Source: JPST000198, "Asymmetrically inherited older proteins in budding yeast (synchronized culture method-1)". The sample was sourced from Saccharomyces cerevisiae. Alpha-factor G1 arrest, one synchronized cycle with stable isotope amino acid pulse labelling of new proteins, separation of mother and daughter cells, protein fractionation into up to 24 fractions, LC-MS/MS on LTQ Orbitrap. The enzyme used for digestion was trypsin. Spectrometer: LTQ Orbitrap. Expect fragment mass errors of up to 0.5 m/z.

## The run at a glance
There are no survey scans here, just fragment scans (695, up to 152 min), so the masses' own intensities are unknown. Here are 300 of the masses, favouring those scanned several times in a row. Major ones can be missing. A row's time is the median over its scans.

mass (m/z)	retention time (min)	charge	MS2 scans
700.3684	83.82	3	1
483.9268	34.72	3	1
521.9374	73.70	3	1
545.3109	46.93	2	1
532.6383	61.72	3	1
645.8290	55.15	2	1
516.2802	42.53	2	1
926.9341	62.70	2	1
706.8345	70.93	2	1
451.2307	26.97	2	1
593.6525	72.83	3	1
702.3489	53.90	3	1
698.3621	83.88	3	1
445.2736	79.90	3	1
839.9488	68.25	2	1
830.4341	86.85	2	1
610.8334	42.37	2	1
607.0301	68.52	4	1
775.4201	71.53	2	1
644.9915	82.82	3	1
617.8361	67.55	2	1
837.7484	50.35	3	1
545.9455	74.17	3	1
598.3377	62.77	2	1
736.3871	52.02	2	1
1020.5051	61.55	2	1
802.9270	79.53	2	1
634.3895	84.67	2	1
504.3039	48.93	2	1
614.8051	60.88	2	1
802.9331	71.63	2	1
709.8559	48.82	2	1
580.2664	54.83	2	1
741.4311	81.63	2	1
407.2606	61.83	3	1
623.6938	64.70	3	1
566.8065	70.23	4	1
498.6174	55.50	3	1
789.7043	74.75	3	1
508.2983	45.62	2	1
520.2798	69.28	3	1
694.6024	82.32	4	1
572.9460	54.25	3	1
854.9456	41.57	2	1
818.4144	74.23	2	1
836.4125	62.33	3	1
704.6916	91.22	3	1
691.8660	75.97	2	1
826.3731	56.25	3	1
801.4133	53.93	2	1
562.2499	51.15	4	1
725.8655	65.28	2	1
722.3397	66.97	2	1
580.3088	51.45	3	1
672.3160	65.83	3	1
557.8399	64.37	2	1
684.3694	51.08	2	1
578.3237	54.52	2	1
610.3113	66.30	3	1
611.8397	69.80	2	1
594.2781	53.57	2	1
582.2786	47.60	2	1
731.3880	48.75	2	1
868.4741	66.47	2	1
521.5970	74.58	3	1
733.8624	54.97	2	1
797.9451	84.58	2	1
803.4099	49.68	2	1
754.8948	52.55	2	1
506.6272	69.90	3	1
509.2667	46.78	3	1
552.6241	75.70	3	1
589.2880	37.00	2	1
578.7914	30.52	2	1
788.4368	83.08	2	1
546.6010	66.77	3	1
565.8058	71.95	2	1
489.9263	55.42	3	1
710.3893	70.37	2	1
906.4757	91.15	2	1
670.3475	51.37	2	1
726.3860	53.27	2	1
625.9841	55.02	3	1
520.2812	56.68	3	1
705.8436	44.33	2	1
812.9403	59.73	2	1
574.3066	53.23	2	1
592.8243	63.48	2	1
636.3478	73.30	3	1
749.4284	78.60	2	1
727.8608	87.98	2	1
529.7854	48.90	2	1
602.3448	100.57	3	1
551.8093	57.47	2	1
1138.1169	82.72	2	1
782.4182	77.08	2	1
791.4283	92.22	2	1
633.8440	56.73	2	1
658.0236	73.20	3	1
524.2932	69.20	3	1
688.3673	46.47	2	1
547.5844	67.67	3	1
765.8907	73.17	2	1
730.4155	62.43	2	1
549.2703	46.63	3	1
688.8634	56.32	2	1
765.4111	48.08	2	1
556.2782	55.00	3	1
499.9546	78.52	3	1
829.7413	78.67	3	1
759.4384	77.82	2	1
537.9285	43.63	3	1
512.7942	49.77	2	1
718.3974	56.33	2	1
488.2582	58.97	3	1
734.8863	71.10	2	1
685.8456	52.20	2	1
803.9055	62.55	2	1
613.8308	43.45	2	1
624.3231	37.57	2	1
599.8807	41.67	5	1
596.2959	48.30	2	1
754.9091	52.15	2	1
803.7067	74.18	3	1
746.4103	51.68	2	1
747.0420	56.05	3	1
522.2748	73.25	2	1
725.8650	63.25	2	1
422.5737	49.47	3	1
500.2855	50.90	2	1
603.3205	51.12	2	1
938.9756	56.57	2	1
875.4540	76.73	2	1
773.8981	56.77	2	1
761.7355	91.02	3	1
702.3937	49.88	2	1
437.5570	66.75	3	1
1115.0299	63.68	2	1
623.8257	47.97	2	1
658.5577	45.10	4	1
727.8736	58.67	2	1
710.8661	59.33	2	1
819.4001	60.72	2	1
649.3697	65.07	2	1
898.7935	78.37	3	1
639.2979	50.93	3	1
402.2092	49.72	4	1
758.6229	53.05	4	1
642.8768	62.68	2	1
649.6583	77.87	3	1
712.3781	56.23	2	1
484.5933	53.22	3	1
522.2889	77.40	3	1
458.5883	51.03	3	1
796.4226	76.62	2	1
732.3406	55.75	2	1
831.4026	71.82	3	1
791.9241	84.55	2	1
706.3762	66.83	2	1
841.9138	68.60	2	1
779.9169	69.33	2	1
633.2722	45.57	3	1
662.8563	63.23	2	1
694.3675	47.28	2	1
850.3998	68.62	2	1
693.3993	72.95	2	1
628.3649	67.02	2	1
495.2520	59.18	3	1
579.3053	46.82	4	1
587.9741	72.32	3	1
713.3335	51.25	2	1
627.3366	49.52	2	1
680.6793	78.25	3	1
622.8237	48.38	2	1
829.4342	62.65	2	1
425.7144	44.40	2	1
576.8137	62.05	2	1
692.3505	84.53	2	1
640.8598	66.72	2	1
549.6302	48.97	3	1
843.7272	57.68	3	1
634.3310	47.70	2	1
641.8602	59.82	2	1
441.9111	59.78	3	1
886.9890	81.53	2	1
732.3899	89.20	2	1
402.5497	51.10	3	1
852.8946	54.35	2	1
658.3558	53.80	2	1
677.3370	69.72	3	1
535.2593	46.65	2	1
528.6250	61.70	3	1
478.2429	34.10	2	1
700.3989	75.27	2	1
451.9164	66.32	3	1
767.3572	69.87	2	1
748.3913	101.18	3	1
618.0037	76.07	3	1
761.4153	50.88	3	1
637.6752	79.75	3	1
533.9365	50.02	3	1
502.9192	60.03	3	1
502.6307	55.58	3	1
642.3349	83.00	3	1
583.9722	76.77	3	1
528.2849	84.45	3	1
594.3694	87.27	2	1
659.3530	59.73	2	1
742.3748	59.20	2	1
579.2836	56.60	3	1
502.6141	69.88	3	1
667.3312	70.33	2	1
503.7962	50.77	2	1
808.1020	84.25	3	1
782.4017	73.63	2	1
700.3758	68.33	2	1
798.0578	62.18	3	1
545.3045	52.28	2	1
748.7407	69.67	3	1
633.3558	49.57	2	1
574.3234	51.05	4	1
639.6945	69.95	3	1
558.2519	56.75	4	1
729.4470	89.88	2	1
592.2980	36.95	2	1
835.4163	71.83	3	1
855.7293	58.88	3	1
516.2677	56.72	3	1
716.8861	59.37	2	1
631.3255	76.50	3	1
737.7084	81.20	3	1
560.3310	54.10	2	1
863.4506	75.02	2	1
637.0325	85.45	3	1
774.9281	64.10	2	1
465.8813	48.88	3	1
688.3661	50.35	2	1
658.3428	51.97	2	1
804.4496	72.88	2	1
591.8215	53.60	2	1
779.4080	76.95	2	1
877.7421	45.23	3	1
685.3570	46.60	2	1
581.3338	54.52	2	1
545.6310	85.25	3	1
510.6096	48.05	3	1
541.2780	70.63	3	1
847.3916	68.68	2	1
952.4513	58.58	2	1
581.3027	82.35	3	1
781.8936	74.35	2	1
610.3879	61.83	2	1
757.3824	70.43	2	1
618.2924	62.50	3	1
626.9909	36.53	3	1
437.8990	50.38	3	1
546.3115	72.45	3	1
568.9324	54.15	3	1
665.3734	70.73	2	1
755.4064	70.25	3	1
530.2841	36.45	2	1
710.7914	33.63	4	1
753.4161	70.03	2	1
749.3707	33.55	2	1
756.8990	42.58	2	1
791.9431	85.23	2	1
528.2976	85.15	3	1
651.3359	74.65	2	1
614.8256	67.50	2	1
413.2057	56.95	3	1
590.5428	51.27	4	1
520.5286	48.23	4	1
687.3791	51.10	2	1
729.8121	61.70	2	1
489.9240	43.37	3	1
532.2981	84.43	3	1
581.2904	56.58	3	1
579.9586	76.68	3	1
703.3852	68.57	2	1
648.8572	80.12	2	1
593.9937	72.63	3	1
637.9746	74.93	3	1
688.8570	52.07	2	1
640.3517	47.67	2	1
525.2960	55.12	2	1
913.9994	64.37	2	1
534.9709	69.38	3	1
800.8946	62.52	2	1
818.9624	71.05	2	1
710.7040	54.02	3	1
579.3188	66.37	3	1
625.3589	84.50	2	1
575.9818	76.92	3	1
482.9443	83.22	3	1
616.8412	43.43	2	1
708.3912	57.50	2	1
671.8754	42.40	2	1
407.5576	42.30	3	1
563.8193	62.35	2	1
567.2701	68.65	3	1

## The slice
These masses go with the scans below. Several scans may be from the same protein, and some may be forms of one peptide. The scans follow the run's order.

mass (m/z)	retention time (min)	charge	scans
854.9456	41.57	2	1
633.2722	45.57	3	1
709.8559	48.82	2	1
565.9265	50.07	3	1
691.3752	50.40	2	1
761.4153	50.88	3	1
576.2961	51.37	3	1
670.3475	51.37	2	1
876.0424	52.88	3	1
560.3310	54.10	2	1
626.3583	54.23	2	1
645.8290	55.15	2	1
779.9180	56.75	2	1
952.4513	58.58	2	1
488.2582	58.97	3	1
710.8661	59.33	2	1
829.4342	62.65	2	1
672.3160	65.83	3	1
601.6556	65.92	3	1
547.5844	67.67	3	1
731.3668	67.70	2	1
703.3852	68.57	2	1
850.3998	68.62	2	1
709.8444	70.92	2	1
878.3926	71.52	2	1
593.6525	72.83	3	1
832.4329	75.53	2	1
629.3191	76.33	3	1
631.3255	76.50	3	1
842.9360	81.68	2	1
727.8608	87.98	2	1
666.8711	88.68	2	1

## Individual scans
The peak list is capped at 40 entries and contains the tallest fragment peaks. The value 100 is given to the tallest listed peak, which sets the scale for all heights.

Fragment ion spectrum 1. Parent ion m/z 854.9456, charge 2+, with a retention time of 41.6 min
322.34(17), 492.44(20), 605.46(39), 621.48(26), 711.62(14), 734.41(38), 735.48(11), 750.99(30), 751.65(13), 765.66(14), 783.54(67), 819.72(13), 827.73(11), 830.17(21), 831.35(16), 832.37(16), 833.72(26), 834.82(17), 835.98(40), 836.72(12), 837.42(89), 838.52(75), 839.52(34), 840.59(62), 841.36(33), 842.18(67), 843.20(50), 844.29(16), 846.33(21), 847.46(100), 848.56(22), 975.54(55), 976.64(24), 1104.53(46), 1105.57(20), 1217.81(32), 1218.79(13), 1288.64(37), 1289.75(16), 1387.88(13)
Rank 1: AHLVAIEKPEC(+57.02)TGQR
How sure: near certain
Peak identities:
* 847.46 = y7
* 975.54 = y8
* 1104.53 = y9
* 605.46 = b6
* 734.41 = b7
* 1288.64 = y11
* 1217.81 = y10
* 750.99 = y13++
* 621.48 = y5
* 976.64 = y8 isotope
* 848.56 = y7 isotope
* 846.33 = prec-H2O++
* 492.44 = b5
* 1105.57 = y9 isotope
* 322.34 = b3
* 1289.75 = y11 isotope
* 819.72 = y14++
* 1387.88 = y12
* 1218.79 = y10 isotope
* 735.48 = b7 isotope

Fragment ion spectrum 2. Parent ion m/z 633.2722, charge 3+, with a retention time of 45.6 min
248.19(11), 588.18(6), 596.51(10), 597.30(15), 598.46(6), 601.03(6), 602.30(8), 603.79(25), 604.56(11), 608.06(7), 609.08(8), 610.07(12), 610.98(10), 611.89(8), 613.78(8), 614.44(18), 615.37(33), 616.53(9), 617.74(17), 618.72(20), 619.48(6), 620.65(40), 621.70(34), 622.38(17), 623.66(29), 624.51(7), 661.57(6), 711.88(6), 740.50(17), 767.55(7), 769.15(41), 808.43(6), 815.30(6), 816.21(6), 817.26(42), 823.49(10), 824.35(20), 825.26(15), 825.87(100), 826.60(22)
Rank 1: SC(+57.02)NGGTDGHTC(+57.02)GLNWQK(+6.02)
How sure: very likely
Peak identities:
* 825.87 = y15++
* 769.15 = y14++
* 603.79 = y10++
* 740.50 = y13++
* 248.19 = b2
* 661.57 = y11++
* 711.88 = y12++

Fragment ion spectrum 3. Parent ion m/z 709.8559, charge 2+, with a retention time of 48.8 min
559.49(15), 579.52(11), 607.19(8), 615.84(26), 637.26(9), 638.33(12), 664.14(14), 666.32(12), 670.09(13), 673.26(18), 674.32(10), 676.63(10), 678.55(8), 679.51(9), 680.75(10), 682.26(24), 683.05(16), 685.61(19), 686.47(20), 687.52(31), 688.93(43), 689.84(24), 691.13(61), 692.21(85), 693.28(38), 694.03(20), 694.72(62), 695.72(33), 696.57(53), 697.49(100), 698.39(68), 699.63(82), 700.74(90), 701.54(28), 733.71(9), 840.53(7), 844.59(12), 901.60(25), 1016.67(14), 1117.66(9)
Rank 1: STLTDGHQYLQR
How sure: near certain
Peak identities:
* 700.74 = prec-H2O++
* 615.84 = y10++
* 901.60 = y7
* 559.49 = y9++
* 1016.67 = y8
* 844.59 = y6
* 666.32 = y11++
* 579.52 = y4
* 1117.66 = y9
* 840.53 = b8

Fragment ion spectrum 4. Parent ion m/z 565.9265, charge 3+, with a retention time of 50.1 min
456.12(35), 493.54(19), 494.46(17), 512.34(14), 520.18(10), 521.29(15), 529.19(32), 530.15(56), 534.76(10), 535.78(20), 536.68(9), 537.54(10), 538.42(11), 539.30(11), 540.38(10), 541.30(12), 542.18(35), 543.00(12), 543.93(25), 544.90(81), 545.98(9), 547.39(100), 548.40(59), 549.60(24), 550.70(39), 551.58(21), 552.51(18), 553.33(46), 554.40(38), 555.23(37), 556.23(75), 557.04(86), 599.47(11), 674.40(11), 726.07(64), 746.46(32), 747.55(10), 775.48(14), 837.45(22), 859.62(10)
Rank 1: HAM(+15.99)TGC(+57.02)YLFSHEVK
How sure: very likely
Peak identities:
* 726.07 = b12++
* 746.46 = y6
* 837.45 = b7
* 512.34 = y4
* 775.48 = b13++
* 599.47 = y5
* 674.40 = b6
* 859.62 = y7
* 747.55 = y6 isotope

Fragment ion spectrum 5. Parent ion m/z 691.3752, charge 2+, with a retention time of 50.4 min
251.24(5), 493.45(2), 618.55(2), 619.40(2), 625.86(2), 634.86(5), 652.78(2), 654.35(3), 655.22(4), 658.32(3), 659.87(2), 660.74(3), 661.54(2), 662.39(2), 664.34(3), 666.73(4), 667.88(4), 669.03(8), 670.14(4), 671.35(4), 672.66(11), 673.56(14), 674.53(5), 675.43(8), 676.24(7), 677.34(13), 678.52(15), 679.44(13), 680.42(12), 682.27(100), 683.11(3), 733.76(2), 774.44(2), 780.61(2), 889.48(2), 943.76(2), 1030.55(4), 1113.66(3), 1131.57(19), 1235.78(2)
Rank 1: IHTSYTADQLVK(+6.02)
How sure: near certain
Peak identities:
* 682.27 = prec-H2O++
* 1131.57 = y10
* 675.43 = a6
* 634.86 = y11++
* 251.24 = b2
* 1030.55 = y9
* 625.86 = y11-H2O++
* 780.61 = y7
* 889.48 = b8
* 774.44 = b7
* 493.45 = y4

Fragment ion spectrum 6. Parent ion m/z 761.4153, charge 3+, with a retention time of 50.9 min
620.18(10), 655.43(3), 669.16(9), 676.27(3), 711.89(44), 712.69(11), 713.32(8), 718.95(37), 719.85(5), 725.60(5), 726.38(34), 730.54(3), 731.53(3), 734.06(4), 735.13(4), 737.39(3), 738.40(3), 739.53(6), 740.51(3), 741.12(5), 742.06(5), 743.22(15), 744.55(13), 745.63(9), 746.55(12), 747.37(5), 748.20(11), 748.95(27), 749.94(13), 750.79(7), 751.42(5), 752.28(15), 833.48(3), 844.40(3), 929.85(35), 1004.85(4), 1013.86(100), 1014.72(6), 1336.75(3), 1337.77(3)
Rank 1: KKPAPPTLLPHEENIQNAER
How sure: very likely
Peak identities:
* 1013.86 = y18++
* 718.95 = y19+++
* 929.85 = y16++
* 620.18 = y10++ or y16+++
* 669.16 = y11++
* 713.32 = y6-NH3
* 725.60 = y12++
* 1336.75 = y11
* 844.40 = y7
* 655.43 = b12++
* 730.54 = y6
* 1337.77 = y11 isotope

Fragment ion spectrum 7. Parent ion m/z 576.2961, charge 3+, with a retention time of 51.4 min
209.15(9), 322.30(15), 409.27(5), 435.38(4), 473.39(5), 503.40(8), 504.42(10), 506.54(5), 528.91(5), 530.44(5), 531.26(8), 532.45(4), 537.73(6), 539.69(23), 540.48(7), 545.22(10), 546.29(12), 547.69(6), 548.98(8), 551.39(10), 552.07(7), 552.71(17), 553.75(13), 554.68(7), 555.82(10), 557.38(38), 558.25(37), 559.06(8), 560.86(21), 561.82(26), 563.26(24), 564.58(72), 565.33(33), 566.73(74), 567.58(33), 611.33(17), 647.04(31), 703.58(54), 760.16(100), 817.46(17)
Rank 1: AHLLAFEKPEC(+57.02)AGQR
How sure: near certain
Peak identities:
* 760.16 = y13++
* 703.58 = y12++
* 647.04 = y11++
* 817.46 = y7
* 552.71 = y14+++
* 611.33 = y10++
* 322.30 = b3
* 504.42 = b9++
* 209.15 = b2
* 537.73 = y9++
* 409.27 = y7++
* 473.39 = y8++
* 506.54 = b5
* 528.91 = y9-H2O++
* 435.38 = b4

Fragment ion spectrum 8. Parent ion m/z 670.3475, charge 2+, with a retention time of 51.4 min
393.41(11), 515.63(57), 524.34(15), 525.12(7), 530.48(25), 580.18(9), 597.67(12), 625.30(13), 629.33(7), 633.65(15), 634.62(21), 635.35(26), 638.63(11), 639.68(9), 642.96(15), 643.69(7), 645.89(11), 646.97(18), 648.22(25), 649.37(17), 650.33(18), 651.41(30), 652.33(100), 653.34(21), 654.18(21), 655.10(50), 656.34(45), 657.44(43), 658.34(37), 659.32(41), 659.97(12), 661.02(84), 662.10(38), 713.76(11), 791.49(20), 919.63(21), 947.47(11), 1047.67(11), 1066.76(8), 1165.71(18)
Rank 1: YEQQNFHLVR(+6.02)
How sure: near certain
Peak identities:
* 661.02 = prec-H2O++
* 635.35 = a5
* 530.48 = y4
* 919.63 = y7
* 791.49 = y6
* 524.34 = y8++
* 1047.67 = y8
* 393.41 = y3
* 947.47 = b7

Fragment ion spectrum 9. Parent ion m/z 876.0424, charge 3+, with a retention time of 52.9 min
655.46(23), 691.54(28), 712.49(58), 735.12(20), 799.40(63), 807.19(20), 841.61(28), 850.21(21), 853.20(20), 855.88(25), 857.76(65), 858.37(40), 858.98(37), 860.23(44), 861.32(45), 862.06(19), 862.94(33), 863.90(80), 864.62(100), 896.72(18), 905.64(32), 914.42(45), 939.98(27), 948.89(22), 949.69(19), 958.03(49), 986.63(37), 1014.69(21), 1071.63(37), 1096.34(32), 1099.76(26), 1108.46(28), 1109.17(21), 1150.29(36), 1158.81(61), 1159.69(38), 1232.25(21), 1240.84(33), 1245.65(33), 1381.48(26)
Rank 1: SGYQSNNSHGDAYSSGSQSGPFTYK
How sure: near certain
Peak identities:
* 799.40 = y7
* 1158.81 = y11 or b23++
* 712.49 = y6
* 958.03 = b19++
* 914.42 = b18++
* 986.63 = b20++
* 1071.63 = y10
* 1240.84 = b24++
* 1245.65 = y12
* 905.64 = b18-H2O++
* 1096.34 = y21++
* 1108.46 = b22++
* 691.54 = b13++
* 1099.76 = b22-H2O++
* 655.46 = y5
* 948.89 = b19-H2O++
* 1014.69 = y9
* 807.19 = b16++
* 735.12 = b14++

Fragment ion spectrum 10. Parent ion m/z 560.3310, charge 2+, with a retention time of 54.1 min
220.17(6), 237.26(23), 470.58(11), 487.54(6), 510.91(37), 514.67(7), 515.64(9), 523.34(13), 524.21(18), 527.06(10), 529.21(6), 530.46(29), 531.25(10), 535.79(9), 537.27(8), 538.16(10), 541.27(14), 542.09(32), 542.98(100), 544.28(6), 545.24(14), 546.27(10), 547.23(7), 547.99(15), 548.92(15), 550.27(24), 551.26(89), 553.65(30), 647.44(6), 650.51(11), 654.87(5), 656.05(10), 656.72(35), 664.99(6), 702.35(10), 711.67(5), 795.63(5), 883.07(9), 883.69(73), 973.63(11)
Rank 1: VHGDQLPLIK
How sure: near certain
Peak identities:
* 551.26 = prec-H2O++
* 883.69 = y8
* 510.91 = y9++
* 237.26 = b2
* 470.58 = y4
* 650.51 = b6
* 973.63 = b9
* 537.27 = b5
* 487.54 = b9++
* 220.17 = b2-NH3
* 711.67 = y6

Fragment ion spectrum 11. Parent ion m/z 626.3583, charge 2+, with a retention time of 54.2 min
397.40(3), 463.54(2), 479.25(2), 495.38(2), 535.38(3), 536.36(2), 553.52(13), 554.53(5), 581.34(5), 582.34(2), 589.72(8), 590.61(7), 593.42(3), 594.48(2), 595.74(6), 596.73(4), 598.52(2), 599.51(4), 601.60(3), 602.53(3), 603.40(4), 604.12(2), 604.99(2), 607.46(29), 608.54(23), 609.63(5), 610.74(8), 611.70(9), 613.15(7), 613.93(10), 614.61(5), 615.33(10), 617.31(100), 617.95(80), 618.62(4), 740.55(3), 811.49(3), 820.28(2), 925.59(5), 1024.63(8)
Rank 1: QVVNAETLHLK
How sure: near certain
Peak identities:
* 617.31 = prec-H2O++
* 553.52 = b10++ or y10-H2O++
* 611.70 = y5
* 1024.63 = y9
* 925.59 = y8
* 811.49 = y7
* 740.55 = y6
* 593.42 = y5-H2O
* 397.40 = y3
* 495.38 = b5-NH3

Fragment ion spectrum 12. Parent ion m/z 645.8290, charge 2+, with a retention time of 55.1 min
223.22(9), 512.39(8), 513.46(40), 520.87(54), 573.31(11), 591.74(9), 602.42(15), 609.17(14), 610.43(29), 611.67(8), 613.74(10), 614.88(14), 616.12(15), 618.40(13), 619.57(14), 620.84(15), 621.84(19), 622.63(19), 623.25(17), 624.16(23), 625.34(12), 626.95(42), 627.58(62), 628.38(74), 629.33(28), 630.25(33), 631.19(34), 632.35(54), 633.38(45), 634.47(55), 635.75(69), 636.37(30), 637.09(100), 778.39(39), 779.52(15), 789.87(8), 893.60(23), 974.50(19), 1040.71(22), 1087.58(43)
Rank 1: SYFNEHPVIGK
How sure: near certain
Peak identities:
* 637.09 = prec-H2O++
* 520.87 = y9++
* 1087.58 = b9
* 513.46 = y5
* 778.39 = b6
* 893.60 = y8
* 1040.71 = y9
* 974.50 = b8
* 623.25 = b5-H2O
* 602.42 = y10++
* 779.52 = y7
* 223.22 = a2
* 512.39 = b4

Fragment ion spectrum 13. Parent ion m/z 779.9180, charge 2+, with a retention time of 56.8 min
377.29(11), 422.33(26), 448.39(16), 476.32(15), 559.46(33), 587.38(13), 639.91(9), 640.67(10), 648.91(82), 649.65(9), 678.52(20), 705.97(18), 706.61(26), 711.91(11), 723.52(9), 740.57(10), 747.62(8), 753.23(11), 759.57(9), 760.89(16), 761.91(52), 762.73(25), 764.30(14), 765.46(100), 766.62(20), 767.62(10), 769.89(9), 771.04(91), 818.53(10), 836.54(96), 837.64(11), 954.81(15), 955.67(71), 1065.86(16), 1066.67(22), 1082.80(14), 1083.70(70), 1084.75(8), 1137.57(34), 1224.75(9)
Rank 1: FDNVQLASLHSISK
How sure: very likely
Peak identities:
* 771.04 = prec-H2O++
* 648.91 = y12++
* 955.67 = y9
* 1083.70 = y10
* 706.61 = y13++
* 1066.67 = y10-NH3
* 448.39 = a4
* 476.32 = b4
* 587.38 = b5-NH3
* 377.29 = b3
* 1084.75 = y10 isotope

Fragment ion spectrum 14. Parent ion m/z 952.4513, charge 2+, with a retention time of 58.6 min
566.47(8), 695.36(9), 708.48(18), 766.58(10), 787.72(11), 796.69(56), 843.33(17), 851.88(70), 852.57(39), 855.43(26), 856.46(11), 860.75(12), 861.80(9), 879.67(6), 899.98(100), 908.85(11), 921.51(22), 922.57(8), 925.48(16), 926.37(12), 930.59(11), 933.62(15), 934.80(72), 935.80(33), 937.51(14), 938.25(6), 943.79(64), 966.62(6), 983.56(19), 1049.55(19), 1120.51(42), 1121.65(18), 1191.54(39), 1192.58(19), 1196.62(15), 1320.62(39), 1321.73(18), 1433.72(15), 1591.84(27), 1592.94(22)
Rank 1: SPQGTIEAHQFSNSSWK
How sure: near certain
Peak identities:
* 899.98 = y16-H2O++
* 943.79 = prec-H2O++
* 796.69 = y14++
* 1120.51 = y9
* 1191.54 = y10
* 1320.62 = y11
* 1591.84 = y14
* 855.43 = y7
* 921.51 = b9
* 1592.94 = y14 isotope
* 1049.55 = b10
* 1192.58 = y10 isotope
* 983.56 = y8
* 1321.73 = y11 isotope
* 1121.65 = y9 isotope
* 708.48 = y6 or y12-H2O++
* 1196.62 = b11
* 1433.72 = y12
* 860.75 = y15++
* 856.46 = y7 isotope
* 695.36 = b7-H2O
* 566.47 = b6-H2O
* 922.57 = b9 isotope
* 879.67 = b16++
* 966.62 = y8-NH3

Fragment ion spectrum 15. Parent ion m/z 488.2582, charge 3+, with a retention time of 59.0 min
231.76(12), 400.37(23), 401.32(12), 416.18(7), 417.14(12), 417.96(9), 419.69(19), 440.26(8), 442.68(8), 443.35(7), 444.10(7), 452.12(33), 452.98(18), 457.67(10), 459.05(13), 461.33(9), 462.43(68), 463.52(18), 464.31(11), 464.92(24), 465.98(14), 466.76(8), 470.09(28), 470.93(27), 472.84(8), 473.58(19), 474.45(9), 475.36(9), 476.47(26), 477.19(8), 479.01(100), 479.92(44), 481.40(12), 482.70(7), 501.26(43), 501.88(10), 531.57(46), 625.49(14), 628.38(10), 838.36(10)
Rank 1: IHVMQNDYPALR(+6.02)
How sure: toss-up
Peak identities:
* 462.43 = y4
* 501.26 = b8++
* 463.52 = y4 isotope
* 625.49 = y5
* 231.76 = y4++
* 481.40 = b4
* 838.36 = b7

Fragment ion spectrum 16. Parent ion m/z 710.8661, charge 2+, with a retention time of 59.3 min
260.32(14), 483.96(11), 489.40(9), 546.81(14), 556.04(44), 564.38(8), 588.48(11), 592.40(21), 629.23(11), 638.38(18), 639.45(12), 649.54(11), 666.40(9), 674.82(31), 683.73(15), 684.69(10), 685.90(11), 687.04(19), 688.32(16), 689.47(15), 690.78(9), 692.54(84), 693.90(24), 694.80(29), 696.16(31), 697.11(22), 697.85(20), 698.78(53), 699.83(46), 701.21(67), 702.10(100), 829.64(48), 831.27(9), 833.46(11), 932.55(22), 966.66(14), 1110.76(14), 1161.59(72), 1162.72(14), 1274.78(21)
Rank 1: YFSGHGALVNDLK
How sure: near certain
Peak identities:
* 702.10 = prec-H2O++
* 1161.59 = b11
* 829.64 = y8
* 556.04 = y11++
* 932.55 = b9
* 592.40 = b5
* 1274.78 = b12
* 260.32 = y2
* 1110.76 = y11
* 1162.72 = b11 isotope
* 966.66 = y9
* 588.48 = y5
* 833.46 = b8
* 483.96 = y9++
* 649.54 = b6
* 489.40 = y4
* 564.38 = a5

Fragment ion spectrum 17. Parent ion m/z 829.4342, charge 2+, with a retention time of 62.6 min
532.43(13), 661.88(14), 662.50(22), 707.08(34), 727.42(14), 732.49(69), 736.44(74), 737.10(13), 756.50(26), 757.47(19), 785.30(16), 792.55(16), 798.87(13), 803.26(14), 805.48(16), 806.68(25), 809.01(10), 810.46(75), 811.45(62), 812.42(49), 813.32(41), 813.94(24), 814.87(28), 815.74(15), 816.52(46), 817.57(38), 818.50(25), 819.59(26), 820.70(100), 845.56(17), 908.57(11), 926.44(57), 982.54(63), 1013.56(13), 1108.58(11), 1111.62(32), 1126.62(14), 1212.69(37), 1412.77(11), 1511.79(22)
Rank 1: SVMQTEHISLTNAVK
How sure: near certain
Peak identities:
* 820.70 = prec-H2O++
* 736.44 = y13++
* 732.49 = y7
* 982.54 = y9
* 926.44 = b8
* 1212.69 = y11
* 707.08 = b13++
* 1111.62 = y10
* 756.50 = b14++
* 1511.79 = b14
* 845.56 = y8
* 661.88 = y12-H2O++
* 727.42 = y13-H2O++
* 1126.62 = b10
* 532.43 = y5
* 1013.56 = b9
* 1108.58 = b10-H2O
* 1412.77 = b13

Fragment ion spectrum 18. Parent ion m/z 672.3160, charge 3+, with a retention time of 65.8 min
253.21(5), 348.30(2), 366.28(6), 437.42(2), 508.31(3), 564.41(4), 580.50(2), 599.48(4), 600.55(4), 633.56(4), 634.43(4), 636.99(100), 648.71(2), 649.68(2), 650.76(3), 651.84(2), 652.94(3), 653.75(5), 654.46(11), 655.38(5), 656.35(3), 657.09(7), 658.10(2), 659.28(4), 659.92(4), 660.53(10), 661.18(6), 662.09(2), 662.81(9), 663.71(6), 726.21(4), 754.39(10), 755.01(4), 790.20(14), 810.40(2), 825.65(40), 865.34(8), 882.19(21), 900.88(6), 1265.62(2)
Rank 1: DHIAAGGKPVC(+57.02)VMDAWC(+57.02)K
How sure: very likely
Peak identities:
* 825.65 = y15++
* 882.19 = y16++
* 790.20 = y14++
* 754.39 = y13++
* 366.28 = b3
* 253.21 = b2
* 564.41 = y4
* 633.56 = y10++
* 659.92 = b13-H2O++
* 508.31 = b5
* 1265.62 = y10
* 348.30 = b3-H2O
* 810.40 = y6
* 437.42 = b4

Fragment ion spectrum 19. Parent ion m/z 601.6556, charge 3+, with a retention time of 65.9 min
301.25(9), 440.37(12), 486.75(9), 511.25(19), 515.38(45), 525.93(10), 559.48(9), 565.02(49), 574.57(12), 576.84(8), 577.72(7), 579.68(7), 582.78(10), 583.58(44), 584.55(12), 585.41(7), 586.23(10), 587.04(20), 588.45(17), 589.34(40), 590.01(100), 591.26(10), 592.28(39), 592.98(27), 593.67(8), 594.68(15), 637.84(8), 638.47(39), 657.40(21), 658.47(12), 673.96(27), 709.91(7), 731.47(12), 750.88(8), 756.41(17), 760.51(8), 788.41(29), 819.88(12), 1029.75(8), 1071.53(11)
Rank 1: QVNDAFVGGSNIPHTLK(+6.02)
How sure: near certain
Peak identities:
* 565.02 = y11++
* 515.38 = y10++
* 638.47 = y12++
* 788.41 = y15++
* 592.98 = b12-H2O++
* 673.96 = y13++
* 657.40 = b6-H2O
* 511.25 = b5-NH3
* 756.41 = b7-H2O
* 658.47 = b6-H2O isotope
* 731.47 = y14++
* 1071.53 = b11-H2O
* 486.75 = y9++
* 301.25 = y5++
* 1029.75 = y10
* 760.51 = b15-H2O++
* 709.91 = b14-H2O++

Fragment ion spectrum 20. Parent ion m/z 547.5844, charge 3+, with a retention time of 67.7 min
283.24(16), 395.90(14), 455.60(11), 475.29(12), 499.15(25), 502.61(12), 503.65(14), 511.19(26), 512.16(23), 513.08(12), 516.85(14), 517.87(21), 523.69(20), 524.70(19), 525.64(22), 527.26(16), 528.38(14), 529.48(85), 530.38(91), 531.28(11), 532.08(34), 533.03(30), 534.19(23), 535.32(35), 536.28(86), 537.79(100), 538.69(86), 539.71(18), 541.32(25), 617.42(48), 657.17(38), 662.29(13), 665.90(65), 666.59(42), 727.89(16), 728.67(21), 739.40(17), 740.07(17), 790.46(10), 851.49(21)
Rank 1: YFNHVESFSGYYK
How sure: near certain
Peak identities:
* 530.38 = y4
* 665.90 = y11++
* 617.42 = y5
* 666.59 = b11++
* 851.49 = y7
* 283.24 = a2
* 395.90 = b6++
* 531.28 = y4 isotope
* 790.46 = b6

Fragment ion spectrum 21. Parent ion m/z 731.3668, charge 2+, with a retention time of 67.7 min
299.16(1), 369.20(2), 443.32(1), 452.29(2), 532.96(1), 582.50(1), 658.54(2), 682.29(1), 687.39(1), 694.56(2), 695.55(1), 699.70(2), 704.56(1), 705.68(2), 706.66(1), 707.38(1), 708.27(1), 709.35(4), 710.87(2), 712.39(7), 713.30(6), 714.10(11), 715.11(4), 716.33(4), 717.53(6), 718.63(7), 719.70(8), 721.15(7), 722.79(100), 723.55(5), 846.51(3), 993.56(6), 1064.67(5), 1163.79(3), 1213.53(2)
Rank 1: QGIVAFENSFHGR
How sure: near certain
Peak identities:
* 722.79 = prec-H2O++
* 993.56 = y8
* 1064.67 = y9
* 846.51 = y7
* 1163.79 = y10

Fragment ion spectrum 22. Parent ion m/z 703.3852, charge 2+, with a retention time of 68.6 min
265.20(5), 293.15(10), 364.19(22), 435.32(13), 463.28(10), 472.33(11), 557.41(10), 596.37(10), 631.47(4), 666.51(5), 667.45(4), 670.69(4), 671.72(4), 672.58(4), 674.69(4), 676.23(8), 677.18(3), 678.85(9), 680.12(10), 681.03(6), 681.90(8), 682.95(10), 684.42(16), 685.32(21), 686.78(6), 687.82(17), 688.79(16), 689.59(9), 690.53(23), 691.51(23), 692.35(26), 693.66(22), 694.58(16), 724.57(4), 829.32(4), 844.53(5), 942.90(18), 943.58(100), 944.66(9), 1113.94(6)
Rank 1: YEAVPMLHNVVK(+6.02)
How sure: toss-up
Peak identities:
* 943.58 = y8
* 364.19 = b3
* 435.32 = a4
* 472.33 = y8++
* 557.41 = y10++
* 463.28 = b4
* 293.15 = b2
* 944.66 = y8 isotope
* 265.20 = a2

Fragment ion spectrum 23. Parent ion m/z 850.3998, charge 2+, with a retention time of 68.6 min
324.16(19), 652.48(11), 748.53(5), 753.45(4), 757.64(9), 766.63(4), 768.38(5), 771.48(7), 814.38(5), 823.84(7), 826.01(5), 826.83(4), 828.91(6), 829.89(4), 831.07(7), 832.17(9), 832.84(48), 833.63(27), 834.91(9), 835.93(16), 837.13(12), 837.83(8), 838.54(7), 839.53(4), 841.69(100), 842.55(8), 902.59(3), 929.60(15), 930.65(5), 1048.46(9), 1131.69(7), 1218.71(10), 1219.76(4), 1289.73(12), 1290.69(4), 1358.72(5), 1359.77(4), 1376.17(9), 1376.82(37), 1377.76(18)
Rank 1: WHSASSDYNPFLNR(+6.02)
How sure: near certain
Peak identities:
* 841.69 = prec-H2O++
* 1376.82 = y12
* 324.16 = b2
* 1377.76 = y12 isotope
* 929.60 = y7
* 1289.73 = y11
* 652.48 = y5
* 1218.71 = y10
* 757.64 = y13++
* 1048.46 = b9
* 1131.69 = y9
* 771.48 = b7
* 930.65 = y7 isotope
* 748.53 = y6-H2O
* 1358.72 = y12-H2O
* 1290.69 = y11 isotope
* 766.63 = y6
* 1219.76 = y10 isotope
* 753.45 = b7-H2O

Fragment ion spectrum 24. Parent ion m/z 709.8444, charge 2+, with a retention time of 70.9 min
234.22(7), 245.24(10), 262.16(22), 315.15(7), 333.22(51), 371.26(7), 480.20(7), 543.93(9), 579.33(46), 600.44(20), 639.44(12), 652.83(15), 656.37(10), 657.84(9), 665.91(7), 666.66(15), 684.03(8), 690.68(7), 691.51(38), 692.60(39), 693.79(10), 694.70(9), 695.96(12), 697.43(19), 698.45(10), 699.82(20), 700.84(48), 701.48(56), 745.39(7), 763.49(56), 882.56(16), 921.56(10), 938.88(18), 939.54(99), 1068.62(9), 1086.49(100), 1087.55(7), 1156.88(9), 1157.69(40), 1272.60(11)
Rank 1: NFAFGLYNDSHK(+6.02)
How sure: very likely
Peak identities:
* 1086.49 = y9
* 939.54 = y8
* 333.22 = b3
* 700.84 = prec-H2O++
* 579.33 = y10++
* 1157.69 = y10
* 262.16 = b2
* 882.56 = y7
* 652.83 = y11++
* 245.24 = b2-NH3
* 921.56 = y8-H2O
* 543.93 = y9++
* 1068.62 = y9-H2O
* 480.20 = b4
* 1087.55 = y9 isotope
* 315.15 = b3-H2O
* 234.22 = a2

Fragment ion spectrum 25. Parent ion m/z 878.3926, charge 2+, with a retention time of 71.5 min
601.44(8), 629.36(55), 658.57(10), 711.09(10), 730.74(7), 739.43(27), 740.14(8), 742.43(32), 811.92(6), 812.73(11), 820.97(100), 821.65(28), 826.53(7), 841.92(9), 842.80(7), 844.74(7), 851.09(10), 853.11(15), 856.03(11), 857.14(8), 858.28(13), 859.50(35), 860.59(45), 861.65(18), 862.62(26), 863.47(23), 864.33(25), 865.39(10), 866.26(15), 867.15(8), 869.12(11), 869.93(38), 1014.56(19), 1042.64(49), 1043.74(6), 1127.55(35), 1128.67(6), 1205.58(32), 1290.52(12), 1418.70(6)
Rank 1: DYGSQYYHIYQYR
How sure: near certain
Peak identities:
* 820.97 = y12++
* 629.36 = y4
* 1042.64 = y7
* 1127.55 = b9
* 742.43 = y5
* 1205.58 = y8
* 739.43 = y11++
* 1014.56 = b8
* 1290.52 = b10
* 711.09 = y10++
* 1043.74 = y7 isotope
* 1418.70 = b11
* 811.92 = y12-H2O++
* 1128.67 = b9 isotope

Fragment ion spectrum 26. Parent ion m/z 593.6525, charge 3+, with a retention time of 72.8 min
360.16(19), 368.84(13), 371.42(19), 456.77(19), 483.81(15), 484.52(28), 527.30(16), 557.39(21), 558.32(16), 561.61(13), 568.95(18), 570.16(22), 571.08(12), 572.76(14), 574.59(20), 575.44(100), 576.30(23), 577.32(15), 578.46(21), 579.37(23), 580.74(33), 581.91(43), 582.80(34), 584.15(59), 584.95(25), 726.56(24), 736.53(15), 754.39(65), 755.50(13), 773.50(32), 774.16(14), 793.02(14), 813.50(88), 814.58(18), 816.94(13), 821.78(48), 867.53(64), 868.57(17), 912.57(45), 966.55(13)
Rank 1: HGINTSSGIVSELIHSK
How sure: near certain
Peak identities:
* 813.50 = y7
* 754.39 = b8
* 867.53 = b9
* 821.78 = y16++
* 912.57 = y8
* 773.50 = b15++
* 726.56 = y6
* 371.42 = y3
* 456.77 = y8++
* 814.58 = y7 isotope
* 868.57 = b9 isotope
* 527.30 = b11++
* 736.53 = y14++
* 483.81 = b10++
* 793.02 = y15++
* 368.84 = b8-H2O++
* 966.55 = b10
* 816.94 = b16++
* 755.50 = b8 isotope

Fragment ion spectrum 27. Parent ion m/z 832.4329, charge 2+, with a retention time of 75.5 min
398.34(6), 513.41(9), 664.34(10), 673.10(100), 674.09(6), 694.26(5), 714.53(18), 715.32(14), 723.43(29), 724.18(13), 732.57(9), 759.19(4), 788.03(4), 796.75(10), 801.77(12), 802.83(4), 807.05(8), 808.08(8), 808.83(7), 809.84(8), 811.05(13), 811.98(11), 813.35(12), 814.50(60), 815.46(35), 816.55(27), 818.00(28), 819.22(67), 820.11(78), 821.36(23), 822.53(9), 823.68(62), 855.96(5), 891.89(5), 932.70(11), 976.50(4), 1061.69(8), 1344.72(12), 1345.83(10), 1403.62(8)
Rank 1: FATPWEVTTNLHNK(+6.02)
How sure: very likely
Peak identities:
* 673.10 = y11++
* 823.68 = prec-H2O++
* 723.43 = y12++
* 714.53 = b6-H2O or y6-H2O
* 813.35 = b7-H2O
* 1344.72 = y11
* 932.70 = y8
* 1345.83 = y11 isotope
* 732.57 = y6 or b6
* 1061.69 = y9
* 759.19 = y13++

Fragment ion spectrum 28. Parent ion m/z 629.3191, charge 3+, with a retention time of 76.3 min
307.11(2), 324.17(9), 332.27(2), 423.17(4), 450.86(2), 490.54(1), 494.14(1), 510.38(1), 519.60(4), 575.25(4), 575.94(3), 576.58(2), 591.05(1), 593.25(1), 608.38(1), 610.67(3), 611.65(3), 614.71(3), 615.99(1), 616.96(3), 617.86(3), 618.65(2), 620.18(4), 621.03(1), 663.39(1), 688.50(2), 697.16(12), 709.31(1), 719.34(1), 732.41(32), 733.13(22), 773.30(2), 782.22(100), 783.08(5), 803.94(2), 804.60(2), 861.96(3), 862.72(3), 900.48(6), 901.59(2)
Rank 1: YC(+57.02)VANQLHPDVFPAVR
How sure: near certain
Peak identities:
* 782.22 = y14++
* 732.41 = y13++
* 697.16 = y12++
* 324.17 = b2
* 900.48 = y8
* 519.60 = y9++
* 423.17 = b3
* 575.94 = y10++
* 861.96 = y15++
* 901.59 = y8 isotope

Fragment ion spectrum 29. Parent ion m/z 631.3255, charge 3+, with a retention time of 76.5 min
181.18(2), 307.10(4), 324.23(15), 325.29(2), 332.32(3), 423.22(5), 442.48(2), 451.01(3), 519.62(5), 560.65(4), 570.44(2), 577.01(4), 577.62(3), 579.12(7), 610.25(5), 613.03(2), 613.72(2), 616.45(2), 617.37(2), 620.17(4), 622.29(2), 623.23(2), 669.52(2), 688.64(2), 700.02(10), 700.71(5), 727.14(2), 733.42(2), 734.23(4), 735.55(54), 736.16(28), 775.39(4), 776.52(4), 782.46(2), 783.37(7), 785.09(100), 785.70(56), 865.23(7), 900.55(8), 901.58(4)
Relative to scan 28, this peptide measures about 6.02 Da heavier. Recurring here: scan 28's b2 and b3. Moved by the same mass, divided by the ion's charge: scan 28's y10++ to 579.12, y12++ to 700.02, y13++ to 735.55, y14++ to 785.09, y15++ to 865.23.
Rank 1: YC(+57.02)VANQLHPDVFPAVR(+6.02)
How sure: likely
Peak identities:
* 785.09 = y14++
* 735.55 = y13++
* 324.23 = b2
* 700.02 = y12++
* 865.23 = y15++
* 579.12 = y10++
* 423.22 = b3

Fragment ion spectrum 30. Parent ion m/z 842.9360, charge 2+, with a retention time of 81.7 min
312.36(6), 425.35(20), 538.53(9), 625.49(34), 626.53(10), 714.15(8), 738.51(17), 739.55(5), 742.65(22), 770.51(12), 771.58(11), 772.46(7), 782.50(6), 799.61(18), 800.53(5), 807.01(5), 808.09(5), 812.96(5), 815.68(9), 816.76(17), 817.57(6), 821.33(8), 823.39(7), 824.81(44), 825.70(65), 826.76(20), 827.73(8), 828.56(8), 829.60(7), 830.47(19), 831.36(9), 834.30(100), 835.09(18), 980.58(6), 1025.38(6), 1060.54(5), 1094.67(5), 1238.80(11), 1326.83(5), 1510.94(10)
Rank 1: SNGTSGSNELLSILHR
How sure: near certain
Peak identities:
* 834.30 = prec-H2O++
* 625.49 = y5
* 742.65 = y14++
* 425.35 = y3
* 799.61 = y15++
* 738.51 = y6
* 1238.80 = y11
* 626.53 = y5 isotope
* 1510.94 = b15
* 538.53 = y4
* 714.15 = y13++
* 980.58 = y8
* 312.36 = y2
* 1094.67 = y9
* 1060.54 = b11
* 739.55 = y6 isotope

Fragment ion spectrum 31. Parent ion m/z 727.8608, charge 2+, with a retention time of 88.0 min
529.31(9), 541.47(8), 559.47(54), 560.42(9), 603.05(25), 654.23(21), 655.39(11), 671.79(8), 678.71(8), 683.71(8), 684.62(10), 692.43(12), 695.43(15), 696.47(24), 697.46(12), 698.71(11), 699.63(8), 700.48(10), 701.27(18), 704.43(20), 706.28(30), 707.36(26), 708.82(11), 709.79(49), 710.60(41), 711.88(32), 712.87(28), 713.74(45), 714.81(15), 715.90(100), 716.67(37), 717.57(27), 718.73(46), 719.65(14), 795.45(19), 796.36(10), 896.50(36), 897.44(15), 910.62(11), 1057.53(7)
Rank 1: SYFFDVHPPFAK
How sure: near certain
Peak identities:
* 559.47 = y5
* 718.73 = prec-H2O++
* 896.50 = b7
* 603.05 = y10++
* 696.47 = y6
* 795.45 = y7
* 897.44 = b7 isotope
* 697.46 = y6 isotope
* 910.62 = y8
* 684.62 = y11++
* 796.36 = y7 isotope
* 560.42 = y5 isotope
* 529.31 = y9++
* 541.47 = y5-H2O
* 1057.53 = y9

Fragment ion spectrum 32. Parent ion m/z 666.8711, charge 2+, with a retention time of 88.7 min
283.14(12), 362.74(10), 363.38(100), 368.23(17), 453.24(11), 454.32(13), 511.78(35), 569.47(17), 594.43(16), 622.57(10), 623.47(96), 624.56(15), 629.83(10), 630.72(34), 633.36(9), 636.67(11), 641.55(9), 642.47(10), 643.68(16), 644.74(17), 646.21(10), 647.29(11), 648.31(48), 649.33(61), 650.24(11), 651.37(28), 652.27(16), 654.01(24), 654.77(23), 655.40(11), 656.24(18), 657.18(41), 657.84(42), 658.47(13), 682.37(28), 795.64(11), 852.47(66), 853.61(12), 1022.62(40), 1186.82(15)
Rank 1: YFGLGLLDHAVK
How sure: near certain
Peak identities:
* 852.47 = y8
* 657.84 = prec-H2O++
* 1022.62 = y10
* 511.78 = y10++
* 682.37 = y6
* 651.37 = b6
* 368.23 = b3
* 569.47 = y5
* 652.27 = b6 isotope
* 454.32 = y4
* 283.14 = a2
* 853.61 = y8 isotope
* 795.64 = y7
* 453.24 = a4
* 633.36 = b6-H2O

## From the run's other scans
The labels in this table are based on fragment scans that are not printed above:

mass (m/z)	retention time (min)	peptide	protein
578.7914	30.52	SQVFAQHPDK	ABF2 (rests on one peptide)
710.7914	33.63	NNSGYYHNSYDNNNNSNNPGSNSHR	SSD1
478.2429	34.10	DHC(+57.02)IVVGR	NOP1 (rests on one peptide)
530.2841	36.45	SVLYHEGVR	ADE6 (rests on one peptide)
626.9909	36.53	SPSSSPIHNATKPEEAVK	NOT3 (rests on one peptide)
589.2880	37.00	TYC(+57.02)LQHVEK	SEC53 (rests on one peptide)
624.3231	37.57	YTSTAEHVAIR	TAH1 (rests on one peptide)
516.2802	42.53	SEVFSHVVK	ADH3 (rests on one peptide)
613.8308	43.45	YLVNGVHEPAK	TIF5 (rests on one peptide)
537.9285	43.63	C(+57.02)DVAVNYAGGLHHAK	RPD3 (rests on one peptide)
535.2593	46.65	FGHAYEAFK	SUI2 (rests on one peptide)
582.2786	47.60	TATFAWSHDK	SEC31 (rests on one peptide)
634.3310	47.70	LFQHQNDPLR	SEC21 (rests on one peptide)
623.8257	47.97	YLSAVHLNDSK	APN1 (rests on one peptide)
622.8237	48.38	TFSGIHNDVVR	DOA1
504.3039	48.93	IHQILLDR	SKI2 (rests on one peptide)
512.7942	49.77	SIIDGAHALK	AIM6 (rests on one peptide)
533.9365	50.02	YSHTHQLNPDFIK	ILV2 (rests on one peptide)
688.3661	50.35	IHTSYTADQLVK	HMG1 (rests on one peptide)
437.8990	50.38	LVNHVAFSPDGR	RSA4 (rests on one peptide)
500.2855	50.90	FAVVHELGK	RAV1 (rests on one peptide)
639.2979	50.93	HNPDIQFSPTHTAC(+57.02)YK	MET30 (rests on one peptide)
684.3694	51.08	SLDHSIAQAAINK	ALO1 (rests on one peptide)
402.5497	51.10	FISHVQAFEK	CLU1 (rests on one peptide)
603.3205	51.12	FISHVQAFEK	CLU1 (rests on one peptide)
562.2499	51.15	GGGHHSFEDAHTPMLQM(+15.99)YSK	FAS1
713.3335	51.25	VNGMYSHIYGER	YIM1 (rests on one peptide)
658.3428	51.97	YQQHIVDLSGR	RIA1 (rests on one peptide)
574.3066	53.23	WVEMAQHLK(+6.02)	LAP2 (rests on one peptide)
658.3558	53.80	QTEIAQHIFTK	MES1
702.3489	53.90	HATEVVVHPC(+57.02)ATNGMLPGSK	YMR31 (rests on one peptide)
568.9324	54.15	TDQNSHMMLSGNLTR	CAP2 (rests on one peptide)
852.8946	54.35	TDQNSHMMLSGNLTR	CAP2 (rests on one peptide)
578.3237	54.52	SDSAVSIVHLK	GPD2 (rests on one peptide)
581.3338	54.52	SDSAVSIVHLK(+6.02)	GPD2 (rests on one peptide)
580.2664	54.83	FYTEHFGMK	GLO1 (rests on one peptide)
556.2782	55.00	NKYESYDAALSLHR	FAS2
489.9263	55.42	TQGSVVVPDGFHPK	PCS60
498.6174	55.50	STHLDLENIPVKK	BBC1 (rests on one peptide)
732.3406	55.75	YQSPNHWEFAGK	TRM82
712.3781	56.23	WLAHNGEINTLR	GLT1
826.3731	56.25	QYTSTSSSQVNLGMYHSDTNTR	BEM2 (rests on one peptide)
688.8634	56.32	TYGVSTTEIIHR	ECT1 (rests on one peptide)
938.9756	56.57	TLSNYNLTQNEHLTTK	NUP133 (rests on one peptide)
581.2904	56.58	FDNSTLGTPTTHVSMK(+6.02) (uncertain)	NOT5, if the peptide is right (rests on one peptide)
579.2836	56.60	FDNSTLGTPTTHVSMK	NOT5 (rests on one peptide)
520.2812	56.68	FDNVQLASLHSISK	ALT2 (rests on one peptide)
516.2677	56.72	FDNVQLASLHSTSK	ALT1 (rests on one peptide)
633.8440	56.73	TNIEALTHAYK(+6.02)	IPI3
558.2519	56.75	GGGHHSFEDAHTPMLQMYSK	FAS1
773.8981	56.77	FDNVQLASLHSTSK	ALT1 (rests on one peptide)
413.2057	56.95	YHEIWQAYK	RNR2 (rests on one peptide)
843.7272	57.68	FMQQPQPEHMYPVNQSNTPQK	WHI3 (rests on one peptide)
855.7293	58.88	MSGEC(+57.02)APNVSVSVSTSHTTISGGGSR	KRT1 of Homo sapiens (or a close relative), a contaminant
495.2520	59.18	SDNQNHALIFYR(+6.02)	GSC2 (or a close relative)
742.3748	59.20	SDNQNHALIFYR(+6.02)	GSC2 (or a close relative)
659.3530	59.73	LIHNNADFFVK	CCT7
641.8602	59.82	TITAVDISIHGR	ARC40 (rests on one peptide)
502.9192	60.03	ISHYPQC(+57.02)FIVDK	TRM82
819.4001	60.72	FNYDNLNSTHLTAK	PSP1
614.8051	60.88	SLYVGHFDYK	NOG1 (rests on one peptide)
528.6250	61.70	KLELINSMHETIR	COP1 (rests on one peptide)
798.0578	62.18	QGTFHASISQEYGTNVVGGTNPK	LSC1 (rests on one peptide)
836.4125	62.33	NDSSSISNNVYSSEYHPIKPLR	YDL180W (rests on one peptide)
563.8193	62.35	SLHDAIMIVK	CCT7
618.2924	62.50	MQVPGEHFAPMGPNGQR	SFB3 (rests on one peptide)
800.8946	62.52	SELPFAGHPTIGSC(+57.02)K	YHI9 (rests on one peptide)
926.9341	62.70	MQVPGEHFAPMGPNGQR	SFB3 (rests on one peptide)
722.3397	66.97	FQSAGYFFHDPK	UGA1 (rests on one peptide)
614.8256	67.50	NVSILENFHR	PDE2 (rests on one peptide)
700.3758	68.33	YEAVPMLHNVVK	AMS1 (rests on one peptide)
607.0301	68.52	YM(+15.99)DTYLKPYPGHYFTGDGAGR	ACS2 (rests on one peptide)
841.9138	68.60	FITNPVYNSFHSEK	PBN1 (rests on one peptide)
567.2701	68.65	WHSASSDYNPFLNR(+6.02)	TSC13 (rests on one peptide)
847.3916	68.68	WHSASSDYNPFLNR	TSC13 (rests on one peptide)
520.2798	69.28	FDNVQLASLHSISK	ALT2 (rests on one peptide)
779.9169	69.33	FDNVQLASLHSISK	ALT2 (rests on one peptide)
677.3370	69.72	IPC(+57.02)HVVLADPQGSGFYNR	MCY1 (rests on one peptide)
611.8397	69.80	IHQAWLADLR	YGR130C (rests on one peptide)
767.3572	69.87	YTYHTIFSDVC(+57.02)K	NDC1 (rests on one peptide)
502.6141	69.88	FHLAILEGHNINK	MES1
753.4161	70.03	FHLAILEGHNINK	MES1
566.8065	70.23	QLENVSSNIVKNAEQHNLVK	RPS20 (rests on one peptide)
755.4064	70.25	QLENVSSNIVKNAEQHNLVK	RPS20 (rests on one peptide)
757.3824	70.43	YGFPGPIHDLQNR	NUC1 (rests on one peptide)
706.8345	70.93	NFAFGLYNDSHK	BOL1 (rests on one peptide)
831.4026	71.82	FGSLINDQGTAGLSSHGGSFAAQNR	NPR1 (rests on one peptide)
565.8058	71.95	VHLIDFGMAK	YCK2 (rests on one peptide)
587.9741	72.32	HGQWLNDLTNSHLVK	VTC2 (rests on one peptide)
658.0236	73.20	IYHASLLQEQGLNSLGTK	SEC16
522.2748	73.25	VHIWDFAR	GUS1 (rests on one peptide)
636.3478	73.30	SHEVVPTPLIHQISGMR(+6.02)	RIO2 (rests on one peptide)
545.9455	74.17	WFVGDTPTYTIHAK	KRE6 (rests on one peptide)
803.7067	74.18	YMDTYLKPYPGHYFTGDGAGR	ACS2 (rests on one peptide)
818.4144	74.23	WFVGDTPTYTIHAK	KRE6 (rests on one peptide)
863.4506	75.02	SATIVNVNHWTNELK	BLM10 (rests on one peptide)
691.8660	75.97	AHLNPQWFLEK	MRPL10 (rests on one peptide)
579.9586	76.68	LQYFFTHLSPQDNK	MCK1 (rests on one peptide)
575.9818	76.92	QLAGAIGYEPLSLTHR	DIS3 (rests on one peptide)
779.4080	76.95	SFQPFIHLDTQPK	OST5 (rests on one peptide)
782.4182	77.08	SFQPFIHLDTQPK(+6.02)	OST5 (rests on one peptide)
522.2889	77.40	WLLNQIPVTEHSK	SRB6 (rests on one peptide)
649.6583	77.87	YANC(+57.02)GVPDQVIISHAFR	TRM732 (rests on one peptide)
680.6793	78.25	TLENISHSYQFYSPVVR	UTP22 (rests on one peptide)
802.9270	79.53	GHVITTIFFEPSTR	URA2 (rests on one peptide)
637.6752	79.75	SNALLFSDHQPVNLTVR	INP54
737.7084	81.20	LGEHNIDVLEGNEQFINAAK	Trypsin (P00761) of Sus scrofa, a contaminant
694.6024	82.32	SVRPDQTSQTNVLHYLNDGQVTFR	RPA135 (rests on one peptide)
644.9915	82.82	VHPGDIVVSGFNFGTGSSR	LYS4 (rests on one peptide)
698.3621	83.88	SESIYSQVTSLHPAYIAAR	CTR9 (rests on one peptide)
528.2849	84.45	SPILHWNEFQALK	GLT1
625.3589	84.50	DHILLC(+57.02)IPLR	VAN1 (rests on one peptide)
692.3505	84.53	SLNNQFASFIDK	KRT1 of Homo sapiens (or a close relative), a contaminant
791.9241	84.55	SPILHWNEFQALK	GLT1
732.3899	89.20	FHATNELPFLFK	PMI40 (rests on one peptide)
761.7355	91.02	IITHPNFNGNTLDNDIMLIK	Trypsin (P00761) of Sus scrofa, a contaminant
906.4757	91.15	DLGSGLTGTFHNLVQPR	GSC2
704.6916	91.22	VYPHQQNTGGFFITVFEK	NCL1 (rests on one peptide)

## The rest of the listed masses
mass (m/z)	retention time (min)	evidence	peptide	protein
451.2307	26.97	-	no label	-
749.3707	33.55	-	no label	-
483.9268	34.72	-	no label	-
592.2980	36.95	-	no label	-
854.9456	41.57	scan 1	AHLVAIEKPEC(+57.02)TGQR	ARI1
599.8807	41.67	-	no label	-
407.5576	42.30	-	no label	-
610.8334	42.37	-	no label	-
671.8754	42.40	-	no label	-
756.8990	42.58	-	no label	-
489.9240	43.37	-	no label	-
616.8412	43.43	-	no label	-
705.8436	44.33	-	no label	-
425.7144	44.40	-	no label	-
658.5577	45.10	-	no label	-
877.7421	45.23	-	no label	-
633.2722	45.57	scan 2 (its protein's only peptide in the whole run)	SC(+57.02)NGGTDGHTC(+57.02)GLNWQK(+6.02)	DFG5 (rests on one peptide)
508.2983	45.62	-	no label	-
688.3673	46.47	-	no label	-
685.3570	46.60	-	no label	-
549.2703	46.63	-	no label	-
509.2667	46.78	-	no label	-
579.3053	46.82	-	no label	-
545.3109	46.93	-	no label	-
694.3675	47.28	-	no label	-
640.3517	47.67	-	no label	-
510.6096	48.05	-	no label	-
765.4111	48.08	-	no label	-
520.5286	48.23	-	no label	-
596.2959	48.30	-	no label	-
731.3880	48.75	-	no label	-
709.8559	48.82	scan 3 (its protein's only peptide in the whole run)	STLTDGHQYLQR	DCR2 (rests on one peptide)
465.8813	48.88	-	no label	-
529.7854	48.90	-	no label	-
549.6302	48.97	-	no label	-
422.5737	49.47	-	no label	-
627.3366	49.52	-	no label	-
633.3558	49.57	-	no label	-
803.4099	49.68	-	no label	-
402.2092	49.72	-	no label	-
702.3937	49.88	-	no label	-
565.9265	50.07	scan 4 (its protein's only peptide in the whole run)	HAM(+15.99)TGC(+57.02)YLFSHEVK	PMT1 (rests on one peptide)
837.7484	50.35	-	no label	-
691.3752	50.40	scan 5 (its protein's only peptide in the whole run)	IHTSYTADQLVK(+6.02)	HMG1 (rests on one peptide)
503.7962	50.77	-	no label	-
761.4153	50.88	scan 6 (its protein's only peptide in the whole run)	KKPAPPTLLPHEENIQNAER	SUB1 (rests on one peptide)
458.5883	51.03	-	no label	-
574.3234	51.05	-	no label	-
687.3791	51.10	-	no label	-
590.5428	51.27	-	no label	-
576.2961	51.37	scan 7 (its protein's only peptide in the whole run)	AHLLAFEKPEC(+57.02)AGQR	YGL039W (rests on one peptide)
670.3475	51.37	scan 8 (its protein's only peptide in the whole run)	YEQQNFHLVR(+6.02)	DCS1 (rests on one peptide)
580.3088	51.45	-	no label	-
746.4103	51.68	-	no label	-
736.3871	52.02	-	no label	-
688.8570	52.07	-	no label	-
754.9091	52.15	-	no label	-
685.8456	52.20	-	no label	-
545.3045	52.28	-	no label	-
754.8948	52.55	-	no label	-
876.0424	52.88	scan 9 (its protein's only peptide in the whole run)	SGYQSNNSHGDAYSSGSQSGPFTYK	PTC7 (rests on one peptide)
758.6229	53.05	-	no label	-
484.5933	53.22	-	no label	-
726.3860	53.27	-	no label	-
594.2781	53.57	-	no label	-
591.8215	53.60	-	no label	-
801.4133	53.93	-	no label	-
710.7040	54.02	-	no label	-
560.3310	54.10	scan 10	VHGDQLPLIK	SSD1
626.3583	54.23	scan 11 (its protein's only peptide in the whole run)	QVVNAETLHLK	GYL1 (rests on one peptide)
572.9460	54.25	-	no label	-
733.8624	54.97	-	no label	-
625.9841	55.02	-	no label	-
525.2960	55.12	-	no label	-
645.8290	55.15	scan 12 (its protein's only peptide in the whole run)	SYFNEHPVIGK	TFC1 (rests on one peptide)
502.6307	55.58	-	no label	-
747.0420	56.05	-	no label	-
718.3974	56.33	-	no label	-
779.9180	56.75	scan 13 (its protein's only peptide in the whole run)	FDNVQLASLHSISK	ALT2 (rests on one peptide)
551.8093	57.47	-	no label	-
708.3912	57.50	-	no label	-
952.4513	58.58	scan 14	SPQGTIEAHQFSNSSWK	DOA1
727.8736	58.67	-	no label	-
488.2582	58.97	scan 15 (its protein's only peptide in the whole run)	IHVMQNDYPALR(+6.02) (uncertain)	POF1, if the peptide is right (rests on one peptide)
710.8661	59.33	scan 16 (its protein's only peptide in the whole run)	YFSGHGALVNDLK	SWD2 (rests on one peptide)
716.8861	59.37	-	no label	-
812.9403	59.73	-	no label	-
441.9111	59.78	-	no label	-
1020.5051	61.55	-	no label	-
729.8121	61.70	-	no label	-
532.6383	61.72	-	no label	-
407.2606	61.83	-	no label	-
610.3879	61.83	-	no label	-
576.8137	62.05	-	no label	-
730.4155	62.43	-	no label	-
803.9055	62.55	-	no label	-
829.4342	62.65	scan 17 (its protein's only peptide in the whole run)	SVMQTEHISLTNAVK	ORT1 (rests on one peptide)
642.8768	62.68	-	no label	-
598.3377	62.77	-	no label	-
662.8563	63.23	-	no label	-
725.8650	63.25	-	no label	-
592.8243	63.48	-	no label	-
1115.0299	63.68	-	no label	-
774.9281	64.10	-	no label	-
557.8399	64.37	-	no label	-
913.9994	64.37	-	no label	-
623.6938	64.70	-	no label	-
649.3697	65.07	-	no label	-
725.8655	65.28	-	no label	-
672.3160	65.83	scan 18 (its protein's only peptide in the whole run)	DHIAAGGKPVC(+57.02)VMDAWC(+57.02)K	ERG5 (rests on one peptide)
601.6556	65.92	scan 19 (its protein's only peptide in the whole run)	QVNDAFVGGSNIPHTLK(+6.02)	PHO2 (rests on one peptide)
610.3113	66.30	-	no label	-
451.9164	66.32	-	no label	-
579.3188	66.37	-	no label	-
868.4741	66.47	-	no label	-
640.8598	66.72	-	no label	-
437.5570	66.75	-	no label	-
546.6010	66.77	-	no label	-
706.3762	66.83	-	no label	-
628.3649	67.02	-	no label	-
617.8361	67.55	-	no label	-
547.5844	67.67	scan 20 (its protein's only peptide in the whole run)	YFNHVESFSGYYK	SFK1 (rests on one peptide)
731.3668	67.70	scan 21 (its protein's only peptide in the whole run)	QGIVAFENSFHGR	ARG8 (rests on one peptide)
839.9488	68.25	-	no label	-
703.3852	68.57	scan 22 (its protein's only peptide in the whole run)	YEAVPMLHNVVK(+6.02) (uncertain)	AMS1, if the peptide is right (rests on one peptide)
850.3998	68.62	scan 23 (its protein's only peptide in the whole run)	WHSASSDYNPFLNR(+6.02)	TSC13 (rests on one peptide)
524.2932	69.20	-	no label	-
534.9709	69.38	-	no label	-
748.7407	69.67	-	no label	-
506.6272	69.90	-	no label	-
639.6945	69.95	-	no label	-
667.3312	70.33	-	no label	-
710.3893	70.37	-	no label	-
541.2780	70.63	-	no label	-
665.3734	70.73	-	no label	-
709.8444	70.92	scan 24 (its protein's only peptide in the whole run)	NFAFGLYNDSHK(+6.02)	BOL1 (rests on one peptide)
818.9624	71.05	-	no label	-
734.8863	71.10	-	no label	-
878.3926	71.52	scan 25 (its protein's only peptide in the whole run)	DYGSQYYHIYQYR	POL31 (rests on one peptide)
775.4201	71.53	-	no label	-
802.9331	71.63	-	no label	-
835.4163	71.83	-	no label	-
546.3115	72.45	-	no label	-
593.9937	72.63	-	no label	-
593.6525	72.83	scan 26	HGINTSSGIVSELIHSK	ARI1
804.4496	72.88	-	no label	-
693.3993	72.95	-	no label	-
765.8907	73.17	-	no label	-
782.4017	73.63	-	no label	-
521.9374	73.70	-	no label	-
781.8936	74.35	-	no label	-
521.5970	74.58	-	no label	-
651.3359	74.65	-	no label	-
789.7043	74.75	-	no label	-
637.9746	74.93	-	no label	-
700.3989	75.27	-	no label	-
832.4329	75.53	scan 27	FATPWEVTTNLHNK(+6.02)	PSP1
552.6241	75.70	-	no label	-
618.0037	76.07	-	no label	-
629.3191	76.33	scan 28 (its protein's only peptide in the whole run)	YC(+57.02)VANQLHPDVFPAVR	DPL1 (rests on one peptide)
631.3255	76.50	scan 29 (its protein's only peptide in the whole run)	YC(+57.02)VANQLHPDVFPAVR(+6.02) (uncertain)	DPL1, if the peptide is right (rests on one peptide)
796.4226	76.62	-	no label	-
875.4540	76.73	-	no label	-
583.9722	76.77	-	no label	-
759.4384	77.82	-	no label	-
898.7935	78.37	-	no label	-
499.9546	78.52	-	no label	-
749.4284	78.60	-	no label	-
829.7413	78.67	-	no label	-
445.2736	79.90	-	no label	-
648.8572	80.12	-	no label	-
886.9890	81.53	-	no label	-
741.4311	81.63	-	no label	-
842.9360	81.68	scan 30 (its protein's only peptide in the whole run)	SNGTSGSNELLSILHR	DCP2 (rests on one peptide)
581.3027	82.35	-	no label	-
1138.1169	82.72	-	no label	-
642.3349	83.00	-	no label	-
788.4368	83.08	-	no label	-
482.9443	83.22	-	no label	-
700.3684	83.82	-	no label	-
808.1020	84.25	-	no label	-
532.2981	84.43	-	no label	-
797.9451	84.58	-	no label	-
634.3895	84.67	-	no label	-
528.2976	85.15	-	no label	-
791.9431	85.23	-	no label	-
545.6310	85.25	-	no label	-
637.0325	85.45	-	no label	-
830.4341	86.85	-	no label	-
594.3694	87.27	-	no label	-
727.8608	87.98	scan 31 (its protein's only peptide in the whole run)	SYFFDVHPPFAK	PMT4 (rests on one peptide)
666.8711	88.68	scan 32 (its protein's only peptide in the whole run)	YFGLGLLDHAVK	MSN5 (rests on one peptide)
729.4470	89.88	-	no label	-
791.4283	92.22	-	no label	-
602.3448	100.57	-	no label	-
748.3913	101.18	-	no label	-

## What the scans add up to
- Scans 1 and 26: 2 peptides of NADPH-dependent aldehyde reductase ARI1 (ARI1, P53111). These scans cover residues 215-231 and 252-266 of its 347 residues.